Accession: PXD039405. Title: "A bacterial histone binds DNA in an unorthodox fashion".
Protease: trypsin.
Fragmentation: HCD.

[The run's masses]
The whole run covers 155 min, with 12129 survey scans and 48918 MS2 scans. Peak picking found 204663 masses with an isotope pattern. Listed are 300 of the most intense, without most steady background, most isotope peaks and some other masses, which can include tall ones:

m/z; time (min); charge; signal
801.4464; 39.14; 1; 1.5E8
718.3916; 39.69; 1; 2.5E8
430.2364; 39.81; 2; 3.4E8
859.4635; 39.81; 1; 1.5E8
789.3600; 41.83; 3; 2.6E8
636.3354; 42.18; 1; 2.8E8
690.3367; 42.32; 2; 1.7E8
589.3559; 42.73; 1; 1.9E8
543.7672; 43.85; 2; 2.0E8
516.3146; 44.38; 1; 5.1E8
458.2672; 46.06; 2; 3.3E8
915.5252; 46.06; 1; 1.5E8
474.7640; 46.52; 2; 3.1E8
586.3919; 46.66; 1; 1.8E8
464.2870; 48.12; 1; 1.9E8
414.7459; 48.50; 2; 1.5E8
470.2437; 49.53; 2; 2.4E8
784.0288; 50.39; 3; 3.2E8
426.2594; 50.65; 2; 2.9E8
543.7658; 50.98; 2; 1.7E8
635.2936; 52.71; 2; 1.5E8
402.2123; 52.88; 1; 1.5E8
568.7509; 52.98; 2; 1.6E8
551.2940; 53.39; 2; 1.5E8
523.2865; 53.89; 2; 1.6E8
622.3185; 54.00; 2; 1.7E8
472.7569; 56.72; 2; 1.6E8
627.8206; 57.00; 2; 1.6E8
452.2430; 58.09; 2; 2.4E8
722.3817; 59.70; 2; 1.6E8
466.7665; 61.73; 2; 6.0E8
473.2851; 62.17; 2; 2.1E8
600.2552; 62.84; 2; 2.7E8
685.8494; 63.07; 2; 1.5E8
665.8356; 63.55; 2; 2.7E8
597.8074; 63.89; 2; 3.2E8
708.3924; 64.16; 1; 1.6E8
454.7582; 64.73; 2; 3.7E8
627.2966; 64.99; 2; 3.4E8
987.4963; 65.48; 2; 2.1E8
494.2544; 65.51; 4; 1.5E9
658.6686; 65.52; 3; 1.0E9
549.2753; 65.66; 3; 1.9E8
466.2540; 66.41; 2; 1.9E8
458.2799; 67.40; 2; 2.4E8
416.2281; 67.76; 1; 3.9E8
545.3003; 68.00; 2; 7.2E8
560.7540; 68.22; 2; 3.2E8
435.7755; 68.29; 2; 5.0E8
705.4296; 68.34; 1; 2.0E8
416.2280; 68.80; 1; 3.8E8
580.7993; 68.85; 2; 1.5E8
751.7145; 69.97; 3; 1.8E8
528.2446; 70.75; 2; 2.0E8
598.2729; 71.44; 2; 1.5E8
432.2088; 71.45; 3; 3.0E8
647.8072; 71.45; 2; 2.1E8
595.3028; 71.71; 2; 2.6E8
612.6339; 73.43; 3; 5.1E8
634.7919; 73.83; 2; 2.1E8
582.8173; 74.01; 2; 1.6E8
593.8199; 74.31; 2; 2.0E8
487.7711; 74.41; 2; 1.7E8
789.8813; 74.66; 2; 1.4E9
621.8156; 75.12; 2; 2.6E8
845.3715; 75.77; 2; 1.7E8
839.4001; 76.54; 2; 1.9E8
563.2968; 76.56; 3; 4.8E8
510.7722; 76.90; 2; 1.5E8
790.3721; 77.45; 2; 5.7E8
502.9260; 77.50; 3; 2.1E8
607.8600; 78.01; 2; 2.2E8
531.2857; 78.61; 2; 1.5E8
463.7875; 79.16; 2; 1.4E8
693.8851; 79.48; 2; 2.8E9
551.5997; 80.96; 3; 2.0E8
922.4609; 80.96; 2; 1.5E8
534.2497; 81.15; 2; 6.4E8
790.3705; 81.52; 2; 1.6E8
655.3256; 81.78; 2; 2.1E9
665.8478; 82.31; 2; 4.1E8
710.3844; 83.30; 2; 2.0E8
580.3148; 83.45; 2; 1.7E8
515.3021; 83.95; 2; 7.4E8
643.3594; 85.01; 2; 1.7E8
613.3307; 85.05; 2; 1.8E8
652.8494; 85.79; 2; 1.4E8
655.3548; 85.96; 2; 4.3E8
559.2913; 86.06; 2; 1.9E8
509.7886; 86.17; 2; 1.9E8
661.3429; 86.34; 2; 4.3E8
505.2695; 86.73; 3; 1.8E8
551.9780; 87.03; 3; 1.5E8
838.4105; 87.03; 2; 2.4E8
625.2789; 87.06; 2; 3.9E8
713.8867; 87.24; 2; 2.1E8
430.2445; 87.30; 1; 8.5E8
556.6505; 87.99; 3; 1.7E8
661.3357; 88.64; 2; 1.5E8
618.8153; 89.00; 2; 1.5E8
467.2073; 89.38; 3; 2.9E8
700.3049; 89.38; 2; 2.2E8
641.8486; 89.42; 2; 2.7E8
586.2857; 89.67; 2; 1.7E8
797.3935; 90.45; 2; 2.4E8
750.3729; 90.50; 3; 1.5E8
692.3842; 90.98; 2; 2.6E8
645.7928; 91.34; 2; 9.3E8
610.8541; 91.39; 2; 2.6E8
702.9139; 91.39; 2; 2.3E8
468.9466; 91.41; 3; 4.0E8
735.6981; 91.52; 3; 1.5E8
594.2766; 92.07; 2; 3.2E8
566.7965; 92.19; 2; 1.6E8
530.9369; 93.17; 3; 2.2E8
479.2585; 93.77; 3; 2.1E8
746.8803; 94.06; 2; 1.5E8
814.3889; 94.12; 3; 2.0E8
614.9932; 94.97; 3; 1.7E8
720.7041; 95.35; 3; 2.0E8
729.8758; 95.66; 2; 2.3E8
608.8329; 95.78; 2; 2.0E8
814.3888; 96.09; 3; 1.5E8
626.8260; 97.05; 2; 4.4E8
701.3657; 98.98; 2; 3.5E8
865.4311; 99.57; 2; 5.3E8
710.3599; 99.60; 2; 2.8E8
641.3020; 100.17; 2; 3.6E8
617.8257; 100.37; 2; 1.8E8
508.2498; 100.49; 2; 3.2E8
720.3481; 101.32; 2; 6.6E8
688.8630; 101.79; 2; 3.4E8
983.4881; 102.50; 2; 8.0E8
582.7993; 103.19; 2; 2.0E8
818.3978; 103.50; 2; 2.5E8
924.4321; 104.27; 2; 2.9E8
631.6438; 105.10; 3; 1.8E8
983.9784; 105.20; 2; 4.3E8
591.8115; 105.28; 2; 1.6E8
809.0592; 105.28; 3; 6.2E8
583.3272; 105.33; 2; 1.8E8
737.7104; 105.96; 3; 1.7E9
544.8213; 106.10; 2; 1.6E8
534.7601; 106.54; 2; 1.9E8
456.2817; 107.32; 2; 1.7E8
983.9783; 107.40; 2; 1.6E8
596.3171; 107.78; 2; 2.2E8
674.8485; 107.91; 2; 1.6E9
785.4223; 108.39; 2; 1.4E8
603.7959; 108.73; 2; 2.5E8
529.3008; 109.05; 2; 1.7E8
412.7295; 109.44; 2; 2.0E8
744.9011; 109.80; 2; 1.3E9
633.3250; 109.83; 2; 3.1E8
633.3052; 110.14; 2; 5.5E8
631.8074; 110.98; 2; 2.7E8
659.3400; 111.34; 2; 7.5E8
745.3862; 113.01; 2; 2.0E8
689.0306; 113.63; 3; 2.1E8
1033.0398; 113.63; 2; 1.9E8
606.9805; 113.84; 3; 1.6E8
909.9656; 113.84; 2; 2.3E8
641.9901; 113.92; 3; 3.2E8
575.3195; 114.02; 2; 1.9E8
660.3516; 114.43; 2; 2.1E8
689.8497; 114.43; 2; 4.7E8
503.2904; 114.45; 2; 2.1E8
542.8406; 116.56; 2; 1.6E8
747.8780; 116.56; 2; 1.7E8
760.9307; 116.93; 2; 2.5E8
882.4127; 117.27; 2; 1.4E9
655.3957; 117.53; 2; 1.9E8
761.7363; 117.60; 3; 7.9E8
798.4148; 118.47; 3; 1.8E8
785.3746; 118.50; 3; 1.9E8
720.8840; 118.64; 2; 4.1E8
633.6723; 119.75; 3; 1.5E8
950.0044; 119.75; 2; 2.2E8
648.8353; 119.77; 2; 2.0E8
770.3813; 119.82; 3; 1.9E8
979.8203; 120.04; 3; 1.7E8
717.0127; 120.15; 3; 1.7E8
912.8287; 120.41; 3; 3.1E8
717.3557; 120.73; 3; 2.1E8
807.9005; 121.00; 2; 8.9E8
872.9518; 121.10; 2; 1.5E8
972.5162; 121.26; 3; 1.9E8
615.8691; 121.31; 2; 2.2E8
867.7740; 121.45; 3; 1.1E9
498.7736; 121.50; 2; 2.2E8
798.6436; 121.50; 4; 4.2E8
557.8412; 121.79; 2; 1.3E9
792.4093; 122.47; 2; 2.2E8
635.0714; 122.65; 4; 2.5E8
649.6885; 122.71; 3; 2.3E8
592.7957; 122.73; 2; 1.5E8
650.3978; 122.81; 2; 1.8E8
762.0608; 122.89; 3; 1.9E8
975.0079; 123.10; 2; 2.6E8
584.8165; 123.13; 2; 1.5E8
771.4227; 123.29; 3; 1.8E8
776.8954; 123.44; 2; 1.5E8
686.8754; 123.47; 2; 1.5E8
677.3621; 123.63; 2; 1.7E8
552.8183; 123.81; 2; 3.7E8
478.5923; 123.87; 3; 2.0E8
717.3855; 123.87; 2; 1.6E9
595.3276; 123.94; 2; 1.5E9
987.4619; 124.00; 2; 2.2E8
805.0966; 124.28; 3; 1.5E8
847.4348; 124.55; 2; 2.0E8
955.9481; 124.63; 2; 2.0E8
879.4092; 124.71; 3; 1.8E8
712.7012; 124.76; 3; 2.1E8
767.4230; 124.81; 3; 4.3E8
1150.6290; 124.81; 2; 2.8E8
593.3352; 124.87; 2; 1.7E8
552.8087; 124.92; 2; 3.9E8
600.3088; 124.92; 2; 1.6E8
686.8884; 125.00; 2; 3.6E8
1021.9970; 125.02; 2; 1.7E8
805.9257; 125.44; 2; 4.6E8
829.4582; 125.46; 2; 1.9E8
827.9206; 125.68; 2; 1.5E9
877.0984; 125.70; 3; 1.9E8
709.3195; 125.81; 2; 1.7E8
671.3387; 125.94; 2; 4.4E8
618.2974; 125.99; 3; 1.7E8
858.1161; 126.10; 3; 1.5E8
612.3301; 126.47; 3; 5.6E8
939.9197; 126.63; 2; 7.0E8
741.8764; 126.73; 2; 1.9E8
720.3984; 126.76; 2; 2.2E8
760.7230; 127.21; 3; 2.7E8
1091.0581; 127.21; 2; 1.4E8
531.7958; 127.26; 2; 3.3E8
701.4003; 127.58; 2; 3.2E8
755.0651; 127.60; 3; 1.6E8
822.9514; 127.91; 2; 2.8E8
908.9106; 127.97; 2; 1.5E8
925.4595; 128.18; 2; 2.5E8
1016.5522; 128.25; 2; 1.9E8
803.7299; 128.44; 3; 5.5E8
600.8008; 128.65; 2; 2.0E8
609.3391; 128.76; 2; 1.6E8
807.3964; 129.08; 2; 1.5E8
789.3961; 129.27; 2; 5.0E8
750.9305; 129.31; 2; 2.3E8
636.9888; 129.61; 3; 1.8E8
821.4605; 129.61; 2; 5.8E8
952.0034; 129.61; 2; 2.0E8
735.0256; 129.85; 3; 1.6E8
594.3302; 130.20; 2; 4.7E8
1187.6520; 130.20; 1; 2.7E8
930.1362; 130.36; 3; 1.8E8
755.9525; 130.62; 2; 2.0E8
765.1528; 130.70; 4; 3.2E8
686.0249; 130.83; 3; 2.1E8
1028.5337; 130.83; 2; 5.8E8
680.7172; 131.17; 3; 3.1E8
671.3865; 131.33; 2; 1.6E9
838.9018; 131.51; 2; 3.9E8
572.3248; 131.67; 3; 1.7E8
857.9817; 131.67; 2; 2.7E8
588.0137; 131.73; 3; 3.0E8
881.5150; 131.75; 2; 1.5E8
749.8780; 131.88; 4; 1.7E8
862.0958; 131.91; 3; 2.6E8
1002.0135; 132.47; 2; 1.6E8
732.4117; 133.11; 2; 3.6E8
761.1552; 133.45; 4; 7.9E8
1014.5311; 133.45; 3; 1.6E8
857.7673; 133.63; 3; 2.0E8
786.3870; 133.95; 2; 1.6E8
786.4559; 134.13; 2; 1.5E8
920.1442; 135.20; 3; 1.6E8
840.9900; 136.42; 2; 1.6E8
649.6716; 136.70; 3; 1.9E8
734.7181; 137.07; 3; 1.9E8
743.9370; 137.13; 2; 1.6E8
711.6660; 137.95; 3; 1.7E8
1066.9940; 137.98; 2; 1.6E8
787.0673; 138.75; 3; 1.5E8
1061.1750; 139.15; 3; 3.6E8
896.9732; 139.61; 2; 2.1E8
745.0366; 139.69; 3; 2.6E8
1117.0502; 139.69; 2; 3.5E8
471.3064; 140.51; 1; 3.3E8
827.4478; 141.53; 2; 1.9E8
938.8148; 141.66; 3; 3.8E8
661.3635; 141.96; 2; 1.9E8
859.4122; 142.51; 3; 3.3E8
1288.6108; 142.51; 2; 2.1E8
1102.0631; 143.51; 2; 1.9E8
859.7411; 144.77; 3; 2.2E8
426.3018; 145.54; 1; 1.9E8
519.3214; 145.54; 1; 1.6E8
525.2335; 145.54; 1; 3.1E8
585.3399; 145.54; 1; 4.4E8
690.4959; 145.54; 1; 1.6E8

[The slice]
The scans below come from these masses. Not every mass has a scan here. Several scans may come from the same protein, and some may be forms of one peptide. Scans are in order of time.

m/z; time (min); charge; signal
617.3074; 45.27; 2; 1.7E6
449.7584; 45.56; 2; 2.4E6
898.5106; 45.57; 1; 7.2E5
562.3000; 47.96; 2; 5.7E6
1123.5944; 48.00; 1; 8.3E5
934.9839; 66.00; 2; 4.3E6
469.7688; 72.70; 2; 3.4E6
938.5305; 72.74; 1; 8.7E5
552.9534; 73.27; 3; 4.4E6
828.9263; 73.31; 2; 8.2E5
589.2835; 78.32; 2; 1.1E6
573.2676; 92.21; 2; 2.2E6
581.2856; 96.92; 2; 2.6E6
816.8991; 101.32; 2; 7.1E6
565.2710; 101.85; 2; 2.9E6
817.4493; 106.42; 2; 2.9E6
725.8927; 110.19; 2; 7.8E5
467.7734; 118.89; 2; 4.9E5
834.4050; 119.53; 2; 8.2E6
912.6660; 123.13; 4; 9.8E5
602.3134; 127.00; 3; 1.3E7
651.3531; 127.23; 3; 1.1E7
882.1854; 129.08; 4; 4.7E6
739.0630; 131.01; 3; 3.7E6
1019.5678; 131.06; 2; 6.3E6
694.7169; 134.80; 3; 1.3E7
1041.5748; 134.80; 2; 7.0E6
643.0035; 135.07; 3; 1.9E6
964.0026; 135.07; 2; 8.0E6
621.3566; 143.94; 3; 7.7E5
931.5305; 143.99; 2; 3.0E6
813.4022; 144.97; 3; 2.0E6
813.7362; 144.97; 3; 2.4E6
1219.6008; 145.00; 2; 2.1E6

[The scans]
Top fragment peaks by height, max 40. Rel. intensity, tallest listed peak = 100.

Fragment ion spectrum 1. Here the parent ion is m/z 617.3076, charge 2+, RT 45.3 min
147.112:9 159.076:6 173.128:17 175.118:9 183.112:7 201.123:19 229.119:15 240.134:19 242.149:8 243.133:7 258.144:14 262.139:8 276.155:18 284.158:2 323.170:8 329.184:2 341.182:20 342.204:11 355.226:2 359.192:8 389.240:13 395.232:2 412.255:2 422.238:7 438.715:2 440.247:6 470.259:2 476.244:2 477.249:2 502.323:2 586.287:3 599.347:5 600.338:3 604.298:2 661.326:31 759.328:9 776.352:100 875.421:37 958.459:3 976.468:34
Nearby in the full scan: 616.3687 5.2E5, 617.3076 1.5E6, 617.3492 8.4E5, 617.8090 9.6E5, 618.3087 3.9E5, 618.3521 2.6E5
Fragment annotation: 175.118 -> y_1 +R, 476.244 -> y_4 +TAE, 604.298 -> y_5 +Q, 661.326 -> y_6 +G, 776.352 -> y_7 +N[Deamidated], 875.421 -> y_8 +V, 976.468 -> y_9 +T, 159.076 -> b_2 +GT, 258.144 -> b_3 +V, 359.192 -> b_4 +T, 586.287 -> y_5-H2O, 759.328 -> y_7-NH3, 958.459 -> y_9-H2O, 240.134 -> b_3-H2O, 341.182 -> b_4-H2O, 440.247 -> b_5-H2O, 173.128 -> internal TV-CO, 183.112 -> internal TV-H2O, 201.123 -> internal TV
Likeliest peptide: GTVTVN[Deamidated]GQTAER
Conf.: 99%

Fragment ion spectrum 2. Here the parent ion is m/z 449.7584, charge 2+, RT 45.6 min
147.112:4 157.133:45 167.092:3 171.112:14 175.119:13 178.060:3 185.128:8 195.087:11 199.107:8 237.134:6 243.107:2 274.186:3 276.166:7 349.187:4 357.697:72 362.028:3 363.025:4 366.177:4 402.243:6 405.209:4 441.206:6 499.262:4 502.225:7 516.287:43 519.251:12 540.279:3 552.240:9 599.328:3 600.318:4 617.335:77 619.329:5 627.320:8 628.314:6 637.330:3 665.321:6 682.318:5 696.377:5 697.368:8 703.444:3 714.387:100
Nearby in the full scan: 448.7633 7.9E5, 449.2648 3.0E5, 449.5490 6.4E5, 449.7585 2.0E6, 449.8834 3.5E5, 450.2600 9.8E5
Fragment annotation: 175.119 -> y_1 +R, 274.186 -> y_2 +V, 402.243 -> y_3 +Q, 516.287 -> y_4 +N, 617.335 -> y_5 +T, 714.387 -> y_6 +P, 357.697 -> y_6(2+), 185.128 -> b_2 +AL, 499.262 -> y_4-NH3, 599.328 -> y_5-H2O, 696.377 -> y_6-H2O, 349.187 -> y_6-NH3(2+), 157.133 -> a_2, 171.112 -> internal PT-CO, 199.107 -> internal PT, 243.107 -> internal NQ, 441.206 -> internal PTNQ, 540.279 -> internal PTNQV
Likeliest peptide: ALPTNQVR
Conf.: 99%

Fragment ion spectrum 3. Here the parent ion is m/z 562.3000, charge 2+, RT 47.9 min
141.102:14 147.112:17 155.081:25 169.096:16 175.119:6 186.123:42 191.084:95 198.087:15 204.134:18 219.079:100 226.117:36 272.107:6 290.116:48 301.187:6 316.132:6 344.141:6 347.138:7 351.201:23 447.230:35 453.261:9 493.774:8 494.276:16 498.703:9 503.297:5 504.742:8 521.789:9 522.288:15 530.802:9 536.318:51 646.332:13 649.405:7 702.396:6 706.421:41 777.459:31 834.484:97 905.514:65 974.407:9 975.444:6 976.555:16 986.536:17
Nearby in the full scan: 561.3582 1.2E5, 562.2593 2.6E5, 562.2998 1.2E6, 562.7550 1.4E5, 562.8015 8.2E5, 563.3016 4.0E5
Fragment annotation: 175.119 -> y_1 +R, 649.405 -> y_5, 706.421 -> y_6 +G, 777.459 -> y_7 +A, 905.514 -> y_8 +Q, 453.261 -> y_8(2+), 976.555 -> y_9 +A, 219.079 -> b_2 +M[Oxidation]A, 347.138 -> b_3 +Q, 155.081 -> b_2-CH4SO, 191.084 -> a_2
Likeliest peptide: M[Oxidation]AQAGFILTR
Conf.: 98%

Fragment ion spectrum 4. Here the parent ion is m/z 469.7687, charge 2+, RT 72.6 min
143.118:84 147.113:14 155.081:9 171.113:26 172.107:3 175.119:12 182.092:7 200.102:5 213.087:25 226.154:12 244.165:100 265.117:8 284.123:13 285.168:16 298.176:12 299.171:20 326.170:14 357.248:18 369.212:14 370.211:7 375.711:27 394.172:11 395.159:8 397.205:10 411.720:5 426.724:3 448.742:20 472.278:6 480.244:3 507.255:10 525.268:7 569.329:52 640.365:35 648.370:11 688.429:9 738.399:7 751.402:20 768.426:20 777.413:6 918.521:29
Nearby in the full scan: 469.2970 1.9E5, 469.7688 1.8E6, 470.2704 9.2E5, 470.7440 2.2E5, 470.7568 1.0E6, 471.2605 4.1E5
Fragment annotation: 147.113 -> y_1 +K, 244.165 -> y_2 +P, 357.248 -> y_3 +I, 472.278 -> y_4 +D, 569.329 -> y_5 +P, 285.168 -> y_5(2+), 640.365 -> y_6 +A, 768.426 -> y_7 +Q, 171.113 -> b_2 +GL, 299.171 -> b_3 +Q, 370.211 -> b_4 +A, 226.154 -> y_2-H2O, 751.402 -> y_7-NH3, 375.711 -> y_7-H2O(2+), 143.118 -> a_2, 172.107 -> internal QA-CO, 200.102 -> internal QA, 213.087 -> internal PD, 284.123 -> internal APD, 326.170 -> internal PDI, 397.205 -> internal APDI
Likeliest peptide: GLQAPDIPK
Conf.: 99%

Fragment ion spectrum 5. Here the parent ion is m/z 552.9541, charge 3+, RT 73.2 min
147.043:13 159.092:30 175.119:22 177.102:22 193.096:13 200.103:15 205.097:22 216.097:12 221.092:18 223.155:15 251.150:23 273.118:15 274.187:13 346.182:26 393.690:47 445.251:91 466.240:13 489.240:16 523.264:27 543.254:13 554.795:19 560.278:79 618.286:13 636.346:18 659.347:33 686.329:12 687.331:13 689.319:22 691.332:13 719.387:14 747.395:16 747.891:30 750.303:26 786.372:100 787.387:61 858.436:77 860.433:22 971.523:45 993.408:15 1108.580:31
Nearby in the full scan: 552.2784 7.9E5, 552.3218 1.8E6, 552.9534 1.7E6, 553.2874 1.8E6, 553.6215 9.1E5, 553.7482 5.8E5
Fragment annotation: 175.119 -> y_1 +R, 346.182 -> y_3 +GN, 445.251 -> y_4 +V, 560.278 -> y_5 +D, 659.347 -> y_6 +V, 858.436 -> y_8 +AQ, 971.523 -> y_9 +I, 1108.580 -> y_10 +H, 554.795 -> y_10(2+), 747.395 -> y_14(2+), 221.092 -> b_2 +YG, 686.329 -> b_6, 543.254 -> y_5-NH3, 193.096 -> a_2, 200.103 -> internal AQ, 216.097 -> internal SQ, 223.155 -> internal IH-CO, 251.150 -> internal IH, 273.118 -> internal GSQ, 466.240 -> internal SQIH
Likeliest peptide: YGSQIHIAQVDVGNR
Conf.: 99%

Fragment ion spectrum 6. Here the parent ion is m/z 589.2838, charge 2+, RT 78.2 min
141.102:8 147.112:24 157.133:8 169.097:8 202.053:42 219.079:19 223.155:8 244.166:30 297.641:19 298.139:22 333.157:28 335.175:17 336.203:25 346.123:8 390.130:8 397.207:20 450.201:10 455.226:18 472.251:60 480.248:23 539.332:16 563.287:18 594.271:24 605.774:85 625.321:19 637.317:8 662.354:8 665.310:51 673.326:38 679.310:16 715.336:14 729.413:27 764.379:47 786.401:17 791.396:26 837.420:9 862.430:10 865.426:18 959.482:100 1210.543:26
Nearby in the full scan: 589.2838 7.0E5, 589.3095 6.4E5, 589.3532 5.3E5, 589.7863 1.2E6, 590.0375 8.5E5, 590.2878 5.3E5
Fragment annotation: 147.112 -> y_1 +K, 335.175 -> y_3 +GM, 450.201 -> y_4 +D, 563.287 -> y_5 +L, 662.354 -> y_6 +V, 791.396 -> y_7 +E, 862.430 -> y_8 +A, 959.482 -> y_9 +P, 480.248 -> y_9(2+), 219.079 -> b_2 +AM[Oxidation], 298.139 -> internal PAE, 397.207 -> internal PAEV, 625.321 -> internal PAEVLD
Likeliest peptide: AM[Oxidation]PAEVLDGMK
Conf.: 99%

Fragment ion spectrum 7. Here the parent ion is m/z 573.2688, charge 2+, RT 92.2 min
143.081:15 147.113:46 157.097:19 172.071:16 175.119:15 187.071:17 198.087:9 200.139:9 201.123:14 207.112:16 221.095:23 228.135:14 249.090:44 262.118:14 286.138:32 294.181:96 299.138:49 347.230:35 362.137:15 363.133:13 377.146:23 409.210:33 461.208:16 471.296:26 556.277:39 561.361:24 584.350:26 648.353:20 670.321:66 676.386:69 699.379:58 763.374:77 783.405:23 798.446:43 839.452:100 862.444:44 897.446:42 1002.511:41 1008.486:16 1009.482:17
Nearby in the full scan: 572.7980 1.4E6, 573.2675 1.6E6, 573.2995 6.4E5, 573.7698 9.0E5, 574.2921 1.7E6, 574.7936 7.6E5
Fragment annotation: 147.113 -> y_1 +K, 294.181 -> y_2 +F, 409.210 -> y_3 +D, 556.277 -> y_4 +F, 670.321 -> y_5 +N, 783.405 -> y_6 +I, 897.446 -> y_7 +N, 249.090 -> b_2 +M[Oxidation]T, 363.133 -> b_3 +N, 299.138 -> b_3-CH4SO, 221.095 -> a_2, 377.146 -> internal NFD
Likeliest peptide: M[Oxidation]TNINFDFK
Conf.: 99%
Probably mixed in: AAYYDTLSLK/2 at m/z 572.80, with 143.081 -> b_2, 347.230 -> y_3, 561.361 -> y_5, 676.386 -> y_6, 839.452 -> y_7, 1002.511 -> y_8

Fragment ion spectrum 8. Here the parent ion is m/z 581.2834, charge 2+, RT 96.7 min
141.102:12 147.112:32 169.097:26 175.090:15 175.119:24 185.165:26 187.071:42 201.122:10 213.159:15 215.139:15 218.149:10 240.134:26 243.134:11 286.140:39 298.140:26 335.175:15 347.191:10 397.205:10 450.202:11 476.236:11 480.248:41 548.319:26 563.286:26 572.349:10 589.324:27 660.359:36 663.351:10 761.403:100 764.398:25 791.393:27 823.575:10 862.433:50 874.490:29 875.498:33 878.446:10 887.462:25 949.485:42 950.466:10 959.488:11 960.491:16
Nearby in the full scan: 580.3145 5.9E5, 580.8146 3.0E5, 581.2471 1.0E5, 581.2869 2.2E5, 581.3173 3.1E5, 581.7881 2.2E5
Against scan 6, the neutral mass is about 16.00 Da lighter. Shared peaks include scan 6's y_1, y_3, y_4, y_5, y_7, y_8, y_9 and y_9(2+).
Fragment annotation: 147.112 -> y_1 +K, 335.175 -> y_3 +GM, 450.202 -> y_4 +D, 563.286 -> y_5 +L, 791.393 -> y_7 +EV, 862.433 -> y_8 +A, 959.488 -> y_9 +P, 480.248 -> y_9(2+), 175.090 -> a_2, 298.140 -> internal PAE, 397.205 -> internal PAEV
Likeliest peptide: AMPAEVLDGMK
Conf.: 99%
Probably mixed in: EGVITALEEAK/2 at m/z 580.31, with 187.071 -> b_2, 218.149 -> y_2, 286.140 -> b_3, 347.191 -> y_3, 476.236 -> y_4, 660.359 -> y_6, 761.403 -> y_7, 874.490 -> y_8

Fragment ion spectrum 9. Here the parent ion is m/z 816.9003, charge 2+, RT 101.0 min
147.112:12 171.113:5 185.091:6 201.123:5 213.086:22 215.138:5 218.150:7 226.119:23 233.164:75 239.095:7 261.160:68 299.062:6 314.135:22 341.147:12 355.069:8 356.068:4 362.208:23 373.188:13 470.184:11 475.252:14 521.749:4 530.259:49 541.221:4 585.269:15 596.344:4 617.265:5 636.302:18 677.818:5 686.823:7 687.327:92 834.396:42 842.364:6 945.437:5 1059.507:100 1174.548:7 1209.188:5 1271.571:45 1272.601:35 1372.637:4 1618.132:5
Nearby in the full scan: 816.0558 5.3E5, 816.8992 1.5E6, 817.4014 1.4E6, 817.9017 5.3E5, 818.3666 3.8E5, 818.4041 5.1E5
Fragment annotation: 147.112 -> y_1 +K, 218.150 -> y_2 +A, 475.252 -> y_4 +QE, 687.327 -> y_6 +PD, 834.396 -> y_7 +F, 1059.507 -> y_9 +PQ, 530.259 -> y_9(2+), 1174.548 -> y_10 +D, 1271.571 -> y_11 +P, 636.302 -> y_11(2+), 1372.637 -> y_12 +T, 686.823 -> y_12(2+), 261.160 -> b_2 +FI, 362.208 -> b_3 +T, 201.123 -> y_2-NH3, 945.437 -> y_8-NH3, 521.749 -> y_9-NH3(2+), 677.818 -> y_12-H2O(2+), 233.164 -> a_2, 185.091 -> internal PD-CO, 213.086 -> internal PD, 215.138 -> internal IT, 226.119 -> internal PQ, 314.135 -> internal TPD, 341.147 -> internal DPQ, 373.188 -> internal PQF, 470.184 -> internal PDQE, 541.221 -> internal PDQEA, 585.269 -> internal PDPQF
Likeliest peptide: FITPDPQFPDQEAK
Conf.: 99%

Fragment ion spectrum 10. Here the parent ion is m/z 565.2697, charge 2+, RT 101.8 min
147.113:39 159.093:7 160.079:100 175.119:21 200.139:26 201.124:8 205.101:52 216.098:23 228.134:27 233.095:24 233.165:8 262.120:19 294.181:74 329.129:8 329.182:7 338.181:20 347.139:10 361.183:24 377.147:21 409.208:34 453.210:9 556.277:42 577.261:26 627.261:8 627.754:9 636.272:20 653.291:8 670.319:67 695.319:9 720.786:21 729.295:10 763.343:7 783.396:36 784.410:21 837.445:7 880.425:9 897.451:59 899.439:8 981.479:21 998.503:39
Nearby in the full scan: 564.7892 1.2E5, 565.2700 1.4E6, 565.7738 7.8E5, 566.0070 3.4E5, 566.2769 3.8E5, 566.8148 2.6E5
Relative to scan 7, the neutral mass is about 16.00 Da lighter. Shared peaks include that scan's y_1, y_2, y_3, y_4, y_5, y_6 and y_7. Moved by the same mass: that scan's b_2 to 233.095, b_3 to 347.139.
Fragment annotation: 147.113 -> y_1 +K, 294.181 -> y_2 +F, 409.208 -> y_3 +D, 556.277 -> y_4 +F, 670.319 -> y_5 +N, 783.396 -> y_6 +I, 897.451 -> y_7 +N, 998.503 -> y_8 +T, 233.095 -> b_2 +MT, 347.139 -> b_3 +N, 653.291 -> y_5-NH3, 880.425 -> y_7-NH3, 329.129 -> b_3-H2O, 205.101 -> a_2, 200.139 -> internal NI-CO, 216.098 -> internal TN, 228.134 -> internal NI, 262.120 -> internal NF, 329.182 -> internal TNI, 377.147 -> internal NFD
Likeliest peptide: MTNINFDFK
Conf.: 99%

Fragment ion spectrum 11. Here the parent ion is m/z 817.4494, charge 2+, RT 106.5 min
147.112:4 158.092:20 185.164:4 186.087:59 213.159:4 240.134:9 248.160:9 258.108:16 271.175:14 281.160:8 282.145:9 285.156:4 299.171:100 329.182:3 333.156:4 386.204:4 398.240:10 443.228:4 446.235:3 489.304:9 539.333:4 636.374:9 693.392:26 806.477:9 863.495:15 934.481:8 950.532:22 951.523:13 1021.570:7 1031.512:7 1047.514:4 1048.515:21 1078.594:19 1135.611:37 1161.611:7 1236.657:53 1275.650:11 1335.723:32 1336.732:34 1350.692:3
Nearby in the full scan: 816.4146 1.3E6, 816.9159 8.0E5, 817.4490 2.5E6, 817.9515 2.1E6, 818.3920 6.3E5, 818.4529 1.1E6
Fragment annotation: 147.112 -> y_1 +K, 248.160 -> y_2 +T, 489.304 -> y_4 +QI, 636.374 -> y_5 +F, 693.392 -> y_6 +G, 806.477 -> y_7 +I, 863.495 -> y_8 +G, 950.532 -> y_9 +S, 1021.570 -> y_10 +A, 1078.594 -> y_11 +G, 1135.611 -> y_12 +G, 1236.657 -> y_13 +T, 1335.723 -> y_14 +V, 186.087 -> b_2 +NA, 299.171 -> b_3 +I, 398.240 -> b_4 +V, 281.160 -> b_3-H2O, 282.145 -> b_3-NH3, 158.092 -> a_2, 271.175 -> a_3, 185.164 -> internal IV-CO, 213.159 -> internal IV, 329.182 -> internal ASGI, 333.156 -> internal GFQ, 1336.732 -> y_14 isotope
Likeliest peptide: NAIVTGGASGIGFQITK
Conf.: 99%

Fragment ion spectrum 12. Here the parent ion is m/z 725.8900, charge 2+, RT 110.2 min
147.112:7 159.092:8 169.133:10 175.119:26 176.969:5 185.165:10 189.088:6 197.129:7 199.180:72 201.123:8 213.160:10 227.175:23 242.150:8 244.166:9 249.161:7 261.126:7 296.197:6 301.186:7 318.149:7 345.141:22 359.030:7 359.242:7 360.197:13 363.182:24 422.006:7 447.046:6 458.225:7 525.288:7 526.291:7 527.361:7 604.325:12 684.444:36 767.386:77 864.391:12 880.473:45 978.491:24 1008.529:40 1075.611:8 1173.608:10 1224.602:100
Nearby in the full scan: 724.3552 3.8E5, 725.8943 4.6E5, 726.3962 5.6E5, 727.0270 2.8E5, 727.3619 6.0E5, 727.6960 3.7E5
Fragment annotation: 175.119 -> y_1 +R, 363.182 -> y_3 +GM, 604.325 -> y_5 +QI, 767.386 -> y_6 +Y, 880.473 -> y_7 +I, 1008.529 -> y_8 +Q, 1224.602 -> y_10 +SE, 227.175 -> b_2 +LI, 296.197 -> b_3-H2O, 199.180 -> a_2, 201.123 -> internal IS, 242.150 -> internal QI, 345.141 -> internal SEQ, 458.225 -> internal ISEQ
Likeliest peptide: LISEQIYQIGMR
Conf.: 99%

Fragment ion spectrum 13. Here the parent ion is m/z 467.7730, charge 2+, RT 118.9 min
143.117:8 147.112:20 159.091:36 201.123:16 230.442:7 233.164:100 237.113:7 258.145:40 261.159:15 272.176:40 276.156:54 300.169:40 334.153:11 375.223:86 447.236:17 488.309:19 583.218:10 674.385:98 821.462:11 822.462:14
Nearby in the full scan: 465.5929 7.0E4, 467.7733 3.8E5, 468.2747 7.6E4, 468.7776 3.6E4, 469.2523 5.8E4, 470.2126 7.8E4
Fragment annotation: 147.112 -> y_1 +K, 276.156 -> y_2 +E, 375.223 -> y_3 +V, 488.309 -> y_4 +I, 674.385 -> y_5 +W, 821.462 -> y_6 +F, 261.159 -> b_2 +LF, 447.236 -> b_3 +W, 258.145 -> y_2-H2O, 233.164 -> a_2, 272.176 -> internal WI-CO, 300.169 -> internal WI, 334.153 -> internal FW, 159.091 -> imm W
Likeliest peptide: LFWIVEK
Conf.: 99%

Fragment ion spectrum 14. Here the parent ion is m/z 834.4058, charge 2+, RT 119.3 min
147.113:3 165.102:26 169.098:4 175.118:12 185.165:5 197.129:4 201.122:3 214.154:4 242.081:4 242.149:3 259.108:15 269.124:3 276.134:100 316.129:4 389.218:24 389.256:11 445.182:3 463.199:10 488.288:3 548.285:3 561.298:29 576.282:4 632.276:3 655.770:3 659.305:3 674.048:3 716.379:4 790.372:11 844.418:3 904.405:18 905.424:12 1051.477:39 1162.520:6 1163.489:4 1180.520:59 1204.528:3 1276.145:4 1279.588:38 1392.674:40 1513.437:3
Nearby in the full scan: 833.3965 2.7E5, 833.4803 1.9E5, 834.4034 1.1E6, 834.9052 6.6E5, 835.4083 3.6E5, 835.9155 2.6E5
Fragment annotation: 175.118 -> y_1 +R, 561.298 -> y_5, 790.372 -> y_7 +ND, 904.405 -> y_8 +N, 1051.477 -> y_9 +F, 1180.520 -> y_10 +E, 1279.588 -> y_11 +V, 1392.674 -> y_12 +L, 276.134 -> b_2 +FQ, 389.218 -> b_3 +L, 488.288 -> b_4 +V, 659.305 -> y_6-NH3, 1162.520 -> y_10-H2O, 1163.489 -> y_10-NH3, 259.108 -> b_2-NH3, 214.154 -> internal QL-CO, 242.149 -> internal QL
Likeliest peptide: FQLVEFNNDGDTLR
Conf.: 99%

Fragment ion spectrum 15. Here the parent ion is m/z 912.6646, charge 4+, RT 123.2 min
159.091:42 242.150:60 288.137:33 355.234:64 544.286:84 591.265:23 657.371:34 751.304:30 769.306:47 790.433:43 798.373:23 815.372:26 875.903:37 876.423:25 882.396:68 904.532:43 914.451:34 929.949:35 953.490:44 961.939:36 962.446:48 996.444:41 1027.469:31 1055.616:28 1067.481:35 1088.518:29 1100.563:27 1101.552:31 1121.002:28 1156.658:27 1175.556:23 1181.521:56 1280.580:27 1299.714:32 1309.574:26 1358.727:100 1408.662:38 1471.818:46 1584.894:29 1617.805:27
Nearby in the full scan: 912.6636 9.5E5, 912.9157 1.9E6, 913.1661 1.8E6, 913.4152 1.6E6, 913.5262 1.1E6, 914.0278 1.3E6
Fragment annotation: 815.372 -> y_7, 1309.574 -> y_11, 875.903 -> y_16(2+), 961.939 -> y_18(2+) +TA, 1027.469 -> y_19(2+) +M, 769.306 -> b_8, 882.396 -> b_9 +I, 996.444 -> b_10 +N, 1067.481 -> b_11 +A, 1181.521 -> b_13 +GG, 591.265 -> b_13(2+), 1280.580 -> b_14 +V, 1408.662 -> b_15 +Q, 929.949 -> y_18-CH4SO(2+), 751.304 -> b_8-H2O, 159.091 -> imm W, 962.446 -> y_18(2+) isotope
Likeliest peptide: DSGGHESVINAGGVQWMTAGDGLVHEEVSSAEFM[Oxidation]K
Conf.: 90%

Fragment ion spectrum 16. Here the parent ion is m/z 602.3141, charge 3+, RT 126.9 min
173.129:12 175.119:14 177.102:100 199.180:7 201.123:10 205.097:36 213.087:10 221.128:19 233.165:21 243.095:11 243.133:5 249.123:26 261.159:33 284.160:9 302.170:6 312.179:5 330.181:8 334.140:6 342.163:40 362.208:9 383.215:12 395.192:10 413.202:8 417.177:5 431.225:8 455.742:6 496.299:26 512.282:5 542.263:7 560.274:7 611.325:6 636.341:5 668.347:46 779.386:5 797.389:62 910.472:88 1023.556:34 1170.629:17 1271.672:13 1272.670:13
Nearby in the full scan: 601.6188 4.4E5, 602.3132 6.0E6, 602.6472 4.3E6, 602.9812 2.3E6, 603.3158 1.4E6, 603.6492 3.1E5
Fragment annotation: 175.119 -> y_1 +R, 312.179 -> y_2 +H, 383.215 -> y_3 +A, 496.299 -> y_4 +I, 611.325 -> y_5 +D, 668.347 -> y_6 +G, 797.389 -> y_7 +E, 910.472 -> y_8 +L, 455.742 -> y_8(2+), 1023.556 -> y_9 +I, 512.282 -> y_9(2+), 1170.629 -> y_10 +F, 1271.672 -> y_11 +T, 636.341 -> y_11(2+), 205.097 -> b_2 +GF, 334.140 -> b_3 +E, 779.386 -> y_7-H2O, 417.177 -> b_4-H2O, 177.102 -> a_2, 173.129 -> internal TV-CO, 201.123 -> internal TV, 221.128 -> internal TF-CO, 233.165 -> internal FI-CO, 243.133 -> internal LE, 249.123 -> internal TF, 261.159 -> internal FI, 284.160 -> internal TVT-H2O, 302.170 -> internal TVT, 362.208 -> internal TFI, 1272.670 -> y_11 isotope
Likeliest peptide: GFETVTFILEGDIAHR
Conf.: 99%

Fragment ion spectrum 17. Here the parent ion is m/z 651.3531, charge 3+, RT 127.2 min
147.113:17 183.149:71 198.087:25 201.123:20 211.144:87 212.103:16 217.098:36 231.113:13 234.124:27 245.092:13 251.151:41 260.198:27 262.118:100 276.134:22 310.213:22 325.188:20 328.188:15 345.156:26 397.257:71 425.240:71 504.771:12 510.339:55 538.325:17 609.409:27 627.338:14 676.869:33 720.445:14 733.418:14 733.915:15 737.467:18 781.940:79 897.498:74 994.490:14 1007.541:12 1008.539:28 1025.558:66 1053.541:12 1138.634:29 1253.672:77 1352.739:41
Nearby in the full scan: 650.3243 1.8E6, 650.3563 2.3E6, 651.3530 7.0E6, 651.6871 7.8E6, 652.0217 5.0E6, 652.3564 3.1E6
Fragment annotation: 147.113 -> y_1 +K, 260.198 -> y_2 +L, 397.257 -> y_3 +H, 510.339 -> y_4 +L, 609.409 -> y_5 +V, 737.467 -> y_6 +Q, 897.498 -> y_7 +C[Carbamidomethyl], 1025.558 -> y_8 +Q, 1138.634 -> y_9 +I, 1253.672 -> y_10 +D, 627.338 -> y_10(2+), 1352.739 -> y_11 +V, 676.869 -> y_11(2+), 733.418 -> y_12(2+) +L, 781.940 -> y_13(2+) +P, 276.134 -> b_3 +GAF, 720.445 -> y_6-NH3, 1008.539 -> y_8-NH3, 504.771 -> y_8-NH3(2+), 183.149 -> internal PL-CO, 211.144 -> internal PL, 212.103 -> internal NP, 234.124 -> internal FN-CO, 251.151 -> internal LH, 262.118 -> internal FN, 310.213 -> internal PLV, 325.188 -> internal NPL, 328.188 -> internal LVD, 425.240 -> internal PLVD, 538.325 -> internal PLVDI, 733.915 -> y_12(2+) isotope
Likeliest peptide: GAFNPLVDIQC[Carbamidomethyl]QVLHLK
Conf.: 99%

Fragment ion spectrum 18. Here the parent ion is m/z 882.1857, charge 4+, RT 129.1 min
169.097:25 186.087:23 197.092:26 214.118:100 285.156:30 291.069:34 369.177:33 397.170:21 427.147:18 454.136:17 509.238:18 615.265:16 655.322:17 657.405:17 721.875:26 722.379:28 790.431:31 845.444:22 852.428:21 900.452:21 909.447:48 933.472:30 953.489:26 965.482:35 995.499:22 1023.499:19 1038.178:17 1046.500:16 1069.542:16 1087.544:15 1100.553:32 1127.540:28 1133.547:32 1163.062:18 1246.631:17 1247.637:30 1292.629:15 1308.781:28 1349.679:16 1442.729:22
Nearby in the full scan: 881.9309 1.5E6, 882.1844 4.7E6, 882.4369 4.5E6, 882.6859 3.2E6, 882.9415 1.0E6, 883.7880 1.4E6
Fragment annotation: 509.238 -> y_4, 852.428 -> y_7 +PFV, 909.447 -> y_8 +G, 1046.500 -> y_9 +H, 1133.547 -> y_10 +S, 1246.631 -> y_11 +I, 1442.729 -> y_13 +PV, 721.875 -> y_13(2+), 965.482 -> y_17(2+), 1292.629 -> y_23(2+), 214.118 -> b_2 +VN, 285.156 -> b_3 +A, 845.444 -> y_8-CH4SO, 1069.542 -> y_10-CH4SO, 197.092 -> b_2-NH3, 397.170 -> b_4-NH3, 186.087 -> internal NA, 722.379 -> y_13(2+) isotope, 1247.637 -> y_11 isotope
Likeliest peptide: VNAEEDAVILFAHADPFNEPVISHGPFVM[Oxidation]NTK at M+1
Conf.: 90%

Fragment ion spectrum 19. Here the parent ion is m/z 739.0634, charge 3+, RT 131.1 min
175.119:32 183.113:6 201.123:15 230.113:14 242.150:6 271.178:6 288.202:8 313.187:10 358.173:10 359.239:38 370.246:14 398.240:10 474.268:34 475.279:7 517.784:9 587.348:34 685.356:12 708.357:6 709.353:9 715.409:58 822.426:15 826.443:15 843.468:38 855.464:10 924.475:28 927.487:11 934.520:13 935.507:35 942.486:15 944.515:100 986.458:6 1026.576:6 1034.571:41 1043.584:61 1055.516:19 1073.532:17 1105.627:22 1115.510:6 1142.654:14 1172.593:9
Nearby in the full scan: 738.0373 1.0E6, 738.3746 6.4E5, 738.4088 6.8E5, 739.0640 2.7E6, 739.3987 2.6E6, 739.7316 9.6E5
Fragment annotation: 175.119 -> y_1 +R, 288.202 -> y_2 +I, 359.239 -> y_3 +A, 474.268 -> y_4 +D, 587.348 -> y_5 +I, 715.409 -> y_6 +Q, 843.468 -> y_7 +Q, 944.515 -> y_8 +T, 1043.584 -> y_9 +V, 1142.654 -> y_10 +V, 398.240 -> b_5, 685.356 -> b_8 +ASE, 855.464 -> b_10 +IG, 942.486 -> b_11 +S, 1073.532 -> b_12 +M, 1172.593 -> b_13 +V, 271.178 -> y_2-NH3, 826.443 -> y_7-NH3, 927.487 -> y_8-NH3, 924.475 -> b_11-H2O, 1055.516 -> b_12-H2O, 370.246 -> a_5, 183.113 -> internal VT-H2O, 201.123 -> internal VT, 230.113 -> internal TQ, 242.150 -> internal QI, 313.187 -> internal AGIA, 358.173 -> internal TQQ
Likeliest peptide: VGAGIASEIGSMVVTQQIDAIR
Conf.: 99%

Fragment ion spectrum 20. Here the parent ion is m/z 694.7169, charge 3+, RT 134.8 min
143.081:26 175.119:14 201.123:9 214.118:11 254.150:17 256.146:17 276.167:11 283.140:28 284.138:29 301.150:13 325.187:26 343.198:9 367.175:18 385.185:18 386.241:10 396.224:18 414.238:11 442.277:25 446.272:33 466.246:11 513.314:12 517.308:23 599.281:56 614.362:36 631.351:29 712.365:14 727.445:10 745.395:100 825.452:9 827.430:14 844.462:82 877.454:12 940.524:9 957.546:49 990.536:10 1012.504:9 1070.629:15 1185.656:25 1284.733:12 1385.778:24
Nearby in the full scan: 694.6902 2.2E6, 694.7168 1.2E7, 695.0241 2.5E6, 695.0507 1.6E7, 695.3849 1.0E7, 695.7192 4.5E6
Fragment annotation: 175.119 -> y_1 +R, 276.167 -> y_2 +T, 446.272 -> y_4 +GI, 517.308 -> y_5 +A, 631.351 -> y_6 +N, 745.395 -> y_7 +N, 844.462 -> y_8 +V, 957.546 -> y_9 +L, 1070.629 -> y_10 +I, 1185.656 -> y_11 +D, 1284.733 -> y_12 +V, 1385.778 -> y_13 +T, 143.081 -> b_2 +AA, 214.118 -> b_3 +A, 301.150 -> b_4 +S, 414.238 -> b_5 +L, 1012.504 -> b_10, 827.430 -> y_8-NH3, 940.524 -> y_9-NH3, 283.140 -> b_4-H2O, 396.224 -> b_5-H2O, 386.241 -> a_5, 201.123 -> internal SL, 256.146 -> internal PW-CO, 284.138 -> internal PW, 343.198 -> internal AASL, 367.175 -> internal PWT-H2O, 385.185 -> internal PWT, 599.281 -> internal PWTVD, 712.365 -> internal PWTVDI
Likeliest peptide: AAASLPWTVDILVNNAGITR
Conf.: 99%

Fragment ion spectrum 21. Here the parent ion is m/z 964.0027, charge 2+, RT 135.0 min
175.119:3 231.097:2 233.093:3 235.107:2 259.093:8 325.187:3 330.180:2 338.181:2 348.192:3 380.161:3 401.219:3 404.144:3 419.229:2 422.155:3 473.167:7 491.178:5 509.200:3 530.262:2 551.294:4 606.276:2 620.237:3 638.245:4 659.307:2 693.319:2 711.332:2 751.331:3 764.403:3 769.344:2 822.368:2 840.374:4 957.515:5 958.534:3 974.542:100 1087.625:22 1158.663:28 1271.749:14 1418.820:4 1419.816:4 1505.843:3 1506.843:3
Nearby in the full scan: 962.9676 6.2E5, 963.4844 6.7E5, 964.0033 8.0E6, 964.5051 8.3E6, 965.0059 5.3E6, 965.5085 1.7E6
Fragment annotation: 175.119 -> y_1 +R, 338.181 -> y_2 +Y, 551.294 -> y_5 +GGV, 764.403 -> y_7 +NV, 974.542 -> y_9 +PI, 1087.625 -> y_10 +I, 1158.663 -> y_11 +A, 1271.749 -> y_12 +L, 1418.820 -> y_13 +F, 1505.843 -> y_14 +S, 259.093 -> b_2 +EE, 422.155 -> b_3 +Y, 769.344 -> b_6 +SFL, 840.374 -> b_7 +A, 957.515 -> y_9-NH3, 404.144 -> b_3-H2O, 491.178 -> b_4-H2O, 638.245 -> b_5-H2O, 751.331 -> b_6-H2O, 822.368 -> b_7-H2O, 231.097 -> a_2, 235.107 -> internal SF, 325.187 -> internal PIN, 330.180 -> internal SFL-H2O, 348.192 -> internal SFL, 419.229 -> internal SFLA, 1419.816 -> y_13 isotope, 1506.843 -> y_14 isotope
Likeliest peptide: EEYSFLAIPINVGGVYR
Conf.: 99%

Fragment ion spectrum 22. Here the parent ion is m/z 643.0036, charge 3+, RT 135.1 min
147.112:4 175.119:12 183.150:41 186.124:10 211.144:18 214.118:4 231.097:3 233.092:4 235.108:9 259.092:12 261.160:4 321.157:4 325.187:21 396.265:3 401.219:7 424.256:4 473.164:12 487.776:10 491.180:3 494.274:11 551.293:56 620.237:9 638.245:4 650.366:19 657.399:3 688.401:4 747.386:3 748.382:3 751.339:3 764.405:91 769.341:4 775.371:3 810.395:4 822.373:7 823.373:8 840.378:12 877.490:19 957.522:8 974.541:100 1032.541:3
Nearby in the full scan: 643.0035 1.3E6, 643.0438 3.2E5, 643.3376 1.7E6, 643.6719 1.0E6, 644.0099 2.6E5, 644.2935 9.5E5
The same neutral mass as scan 21, at another charge and at about the same time. Recurring here: scan 21's b_2, b_6, b_7, y_1, y_5, y_7 and y_9.
Fragment annotation: 175.119 -> y_1 +R, 494.274 -> y_4 +GVY, 551.293 -> y_5 +G, 650.366 -> y_6 +V, 764.405 -> y_7 +N, 877.490 -> y_8 +I, 974.541 -> y_9 +P, 487.776 -> y_9(2+), 259.092 -> b_2 +EE, 769.341 -> b_6, 840.378 -> b_7 +A, 321.157 -> y_2-NH3, 747.386 -> y_7-NH3, 957.522 -> y_9-NH3, 491.180 -> b_4-H2O, 638.245 -> b_5-H2O, 822.373 -> b_7-H2O, 231.097 -> a_2, 183.150 -> internal IP-CO, 186.124 -> internal NV-CO, 211.144 -> internal IP, 214.118 -> internal NV, 235.108 -> internal SF, 261.160 -> internal FL, 325.187 -> internal PIN, 424.256 -> internal PINV
Likeliest peptide: EEYSFLAIPINVGGVYR
Conf.: 99%

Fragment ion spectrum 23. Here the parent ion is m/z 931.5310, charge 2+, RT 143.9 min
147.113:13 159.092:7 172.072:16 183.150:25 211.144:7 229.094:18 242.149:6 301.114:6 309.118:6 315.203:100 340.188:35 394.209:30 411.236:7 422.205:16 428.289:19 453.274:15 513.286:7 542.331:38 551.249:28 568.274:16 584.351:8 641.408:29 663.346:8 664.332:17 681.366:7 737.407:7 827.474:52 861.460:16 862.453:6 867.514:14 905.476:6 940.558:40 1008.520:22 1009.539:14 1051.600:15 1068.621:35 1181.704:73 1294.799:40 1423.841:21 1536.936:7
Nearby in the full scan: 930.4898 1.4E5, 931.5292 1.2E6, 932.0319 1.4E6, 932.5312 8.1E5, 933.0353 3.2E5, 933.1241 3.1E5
Fragment annotation: 147.113 -> y_1 +K, 315.203 -> y_3 +PA, 428.289 -> y_4 +L, 542.331 -> y_5 +N, 641.408 -> y_6 +V, 827.474 -> y_7 +W, 940.558 -> y_8 +L, 1068.621 -> y_9 +Q, 1181.704 -> y_10 +L, 1294.799 -> y_11 +I, 1423.841 -> y_12 +E, 1536.936 -> y_13 +L, 172.072 -> b_2 +NG, 229.094 -> b_3 +G, 568.274 -> b_6 +PLE, 681.366 -> b_7 +I, 1051.600 -> y_9-NH3, 309.118 -> b_4-NH3, 422.205 -> b_5-NH3, 551.249 -> b_6-NH3, 663.346 -> b_7-H2O, 664.332 -> b_7-NH3, 905.476 -> b_9-NH3, 183.150 -> internal PL-CO, 211.144 -> internal PL, 242.149 -> internal LQ, 340.188 -> internal PLE, 453.274 -> internal PLEI, 513.286 -> internal LWVN, 159.092 -> imm W
Likeliest peptide: NGGPLEILQLWVNLPAK
Conf.: 99%

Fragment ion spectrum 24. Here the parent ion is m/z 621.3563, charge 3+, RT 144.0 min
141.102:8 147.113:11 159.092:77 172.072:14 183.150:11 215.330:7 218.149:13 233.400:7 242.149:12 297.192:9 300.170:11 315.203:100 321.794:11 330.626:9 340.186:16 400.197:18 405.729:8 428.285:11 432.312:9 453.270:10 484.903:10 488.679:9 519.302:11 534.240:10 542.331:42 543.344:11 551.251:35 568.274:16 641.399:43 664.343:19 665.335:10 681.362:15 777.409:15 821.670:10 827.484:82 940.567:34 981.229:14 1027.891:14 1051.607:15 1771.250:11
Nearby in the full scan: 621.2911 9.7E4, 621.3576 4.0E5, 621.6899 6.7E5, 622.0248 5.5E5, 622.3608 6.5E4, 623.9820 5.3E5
The same neutral mass as scan 23, in a different charge state and at about the same time. Shared peaks include that scan's b_7, y_1, y_3, y_4, y_5, y_6, y_7 and y_8.
Fragment annotation: 147.113 -> y_1 +K, 218.149 -> y_2 +A, 315.203 -> y_3 +P, 428.285 -> y_4 +L, 542.331 -> y_5 +N, 641.399 -> y_6 +V, 827.484 -> y_7 +W, 940.567 -> y_8 +L, 172.072 -> b_2 +NG, 568.274 -> b_6, 681.362 -> b_7 +I, 297.192 -> y_3-H2O, 405.729 -> y_7-NH3(2+), 1051.607 -> y_9-NH3, 551.251 -> b_6-NH3, 664.343 -> b_7-NH3, 777.409 -> b_8-NH3, 242.149 -> internal LQ, 300.170 -> internal LW, 340.186 -> internal PLE, 400.197 -> internal WVN, 453.270 -> internal PLEI, 159.092 -> imm W
Likeliest peptide: NGGPLEILQLWVNLPAK
Conf.: 99%

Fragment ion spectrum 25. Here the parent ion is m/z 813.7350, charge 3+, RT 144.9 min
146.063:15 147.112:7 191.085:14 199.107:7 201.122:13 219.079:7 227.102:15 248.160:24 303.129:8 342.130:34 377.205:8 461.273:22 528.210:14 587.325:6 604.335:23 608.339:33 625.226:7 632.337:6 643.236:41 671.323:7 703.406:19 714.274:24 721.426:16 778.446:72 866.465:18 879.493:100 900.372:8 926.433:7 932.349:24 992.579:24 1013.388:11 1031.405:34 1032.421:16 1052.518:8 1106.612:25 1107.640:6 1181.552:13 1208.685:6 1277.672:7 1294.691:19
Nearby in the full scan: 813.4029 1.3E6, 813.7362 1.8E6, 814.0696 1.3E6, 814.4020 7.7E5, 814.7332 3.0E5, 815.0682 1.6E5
Fragment annotation: 147.112 -> y_1 +K, 248.160 -> y_2 +T, 461.273 -> y_4 +NV, 608.339 -> y_5 +F, 721.426 -> y_6 +L, 778.446 -> y_7 +G, 879.493 -> y_8 +T, 992.579 -> y_9 +L, 1106.612 -> y_10 +N, 604.335 -> y_11(2+) +T, 1294.691 -> y_12 +S, 219.079 -> b_2 +MS, 932.349 -> b_8, 1031.405 -> b_9 +V, 703.406 -> y_6-H2O, 1277.672 -> y_12-NH3, 1013.388 -> b_9-H2O, 191.085 -> a_2, 199.107 -> internal PE-CO, 201.122 -> internal IS, 227.102 -> internal PE, 303.129 -> internal STN, 342.130 -> internal PED, 528.210 -> internal PEDW, 643.236 -> internal PEDWD, 714.274 -> internal PEDWDA
Likeliest peptide: MSPEDWDAVISTNLTGLFNVTK at M+1
Conf.: 99%

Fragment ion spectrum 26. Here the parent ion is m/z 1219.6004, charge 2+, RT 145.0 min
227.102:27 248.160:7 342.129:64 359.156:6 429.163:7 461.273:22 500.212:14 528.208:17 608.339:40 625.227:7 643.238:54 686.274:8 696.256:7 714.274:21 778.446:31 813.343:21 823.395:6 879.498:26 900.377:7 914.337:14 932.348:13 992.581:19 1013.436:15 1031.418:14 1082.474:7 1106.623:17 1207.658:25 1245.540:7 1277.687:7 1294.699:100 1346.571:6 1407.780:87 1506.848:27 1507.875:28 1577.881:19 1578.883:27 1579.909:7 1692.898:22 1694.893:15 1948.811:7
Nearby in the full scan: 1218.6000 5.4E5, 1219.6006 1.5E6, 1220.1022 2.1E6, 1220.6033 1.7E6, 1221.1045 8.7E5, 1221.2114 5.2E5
Fragment annotation: 248.160 -> y_2 +TK, 461.273 -> y_4 +NV, 608.339 -> y_5 +F, 778.446 -> y_7 +GL, 879.498 -> y_8 +T, 992.581 -> y_9 +L, 1106.623 -> y_10 +N, 1207.658 -> y_11 +T, 1294.699 -> y_12 +S, 1407.780 -> y_13 +I, 1506.848 -> y_14 +V, 1577.881 -> y_15 +A, 1692.898 -> y_16 +D, 932.348 -> b_8, 1031.418 -> b_9 +V, 1277.687 -> y_12-NH3, 914.337 -> b_8-H2O, 227.102 -> internal PE, 342.129 -> internal PED, 429.163 -> internal SPED, 528.208 -> internal PEDW, 643.238 -> internal PEDWD, 714.274 -> internal PEDWDA, 1578.883 -> y_15 isotope
Likeliest peptide: MSPEDWDAVISTNLTGLFNVTK
Conf.: 99%

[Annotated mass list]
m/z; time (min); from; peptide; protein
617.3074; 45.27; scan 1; GTVTVN[Deamidated]GQTAER; Putative pirin-related protein (Q6MQZ2)
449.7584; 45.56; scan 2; ALPTNQVR; Putative pirin-related protein (Q6MQZ2)
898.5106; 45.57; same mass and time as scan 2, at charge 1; ALPTNQVR; Putative pirin-related protein (Q6MQZ2)
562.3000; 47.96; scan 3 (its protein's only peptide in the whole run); M[Oxidation]AQAGFILTR; polB (rests on one peptide)
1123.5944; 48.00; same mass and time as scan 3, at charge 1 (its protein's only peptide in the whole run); M[Oxidation]AQAGFILTR; polB (rests on one peptide)
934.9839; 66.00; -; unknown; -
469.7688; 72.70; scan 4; GLQAPDIPK; Putative pirin-related protein (Q6MQZ2)
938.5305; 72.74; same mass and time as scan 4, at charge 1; GLQAPDIPK; Putative pirin-related protein (Q6MQZ2)
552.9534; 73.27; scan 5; YGSQIHIAQVDVGNR; fabG
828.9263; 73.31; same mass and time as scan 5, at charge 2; YGSQIHIAQVDVGNR; fabG
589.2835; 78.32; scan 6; AM[Oxidation]PAEVLDGMK; fabG
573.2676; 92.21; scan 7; M[Oxidation]TNINFDFK; fabG
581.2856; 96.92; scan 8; AMPAEVLDGMK; fabG
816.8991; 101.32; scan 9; FITPDPQFPDQEAK; Outer membrane protein beta-barrel domain-containing protein (Q6MQI0)
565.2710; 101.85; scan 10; MTNINFDFK; fabG
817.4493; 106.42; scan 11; NAIVTGGASGIGFQITK; fabG
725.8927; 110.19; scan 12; LISEQIYQIGMR; ABC transporter, permease protein (Q6MHX3)
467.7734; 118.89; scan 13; LFWIVEK; ABC transporter, permease protein (Q6MHX3)
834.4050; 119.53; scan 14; FQLVEFNNDGDTLR; Putative pirin-related protein (Q6MQZ2)
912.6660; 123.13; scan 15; DSGGHESVINAGGVQWMTAGDGLVHEEVSSAEFM[Oxidation]K; Putative pirin-related protein (Q6MQZ2)
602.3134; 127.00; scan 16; GFETVTFILEGDIAHR; Putative pirin-related protein (Q6MQZ2)
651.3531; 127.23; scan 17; GAFNPLVDIQC[Carbamidomethyl]QVLHLK; Putative pirin-related protein (Q6MQZ2)
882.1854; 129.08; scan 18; VNAEEDAVILFAHADPFNEPVISHGPFVM[Oxidation]NTK at M+1; Putative pirin-related protein (Q6MQZ2)
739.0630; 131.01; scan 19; VGAGIASEIGSMVVTQQIDAIR; ABC transporter, permease protein (Q6MHX3)
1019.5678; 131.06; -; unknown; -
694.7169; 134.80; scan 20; AAASLPWTVDILVNNAGITR; fabG
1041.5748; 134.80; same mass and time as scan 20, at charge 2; AAASLPWTVDILVNNAGITR; fabG
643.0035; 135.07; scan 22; EEYSFLAIPINVGGVYR; Outer membrane protein beta-barrel domain-containing protein (Q6MQI0)
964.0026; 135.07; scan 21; EEYSFLAIPINVGGVYR; Outer membrane protein beta-barrel domain-containing protein (Q6MQI0)
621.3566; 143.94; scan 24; NGGPLEILQLWVNLPAK; Putative pirin-related protein (Q6MQZ2)
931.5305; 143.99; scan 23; NGGPLEILQLWVNLPAK; Putative pirin-related protein (Q6MQZ2)
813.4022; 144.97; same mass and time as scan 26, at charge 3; MSPEDWDAVISTNLTGLFNVTK; fabG
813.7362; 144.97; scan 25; MSPEDWDAVISTNLTGLFNVTK at M+1; fabG
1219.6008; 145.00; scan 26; MSPEDWDAVISTNLTGLFNVTK; fabG

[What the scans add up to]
- Scans 1, 2, 4, 14, 15, 16, 17, 18, 23 and 24: 9 peptides of Putative pirin-related protein (Bd0309, Q6MQZ2). These scans cover residues 17-24, 56-123, 133-141, 163-179 and 201-258 of its 274 residues.
- Scans 5, 6, 7, 8, 10, 11, 20, 25 and 26: 6 peptides of 3-oxoacyl-(Acyl carrier protein) reductase (fabG, Q6MR20). These scans cover residues 1-9, 12-28, 57-71, 77-96, 103-124 and 197-207 of its 249 residues.
- Scans 9, 21 and 22: 2 peptides of Outer membrane protein beta-barrel domain-containing protein (Bd0486, Q6MQI0). These scans cover residues 225-255 of its 356 residues.
- Scans 12, 13 and 19: 3 peptides of ABC transporter, permease protein (Bd3411, Q6MHX3). These scans cover residues 42-53, 111-132 and 254-260 of its 262 residues.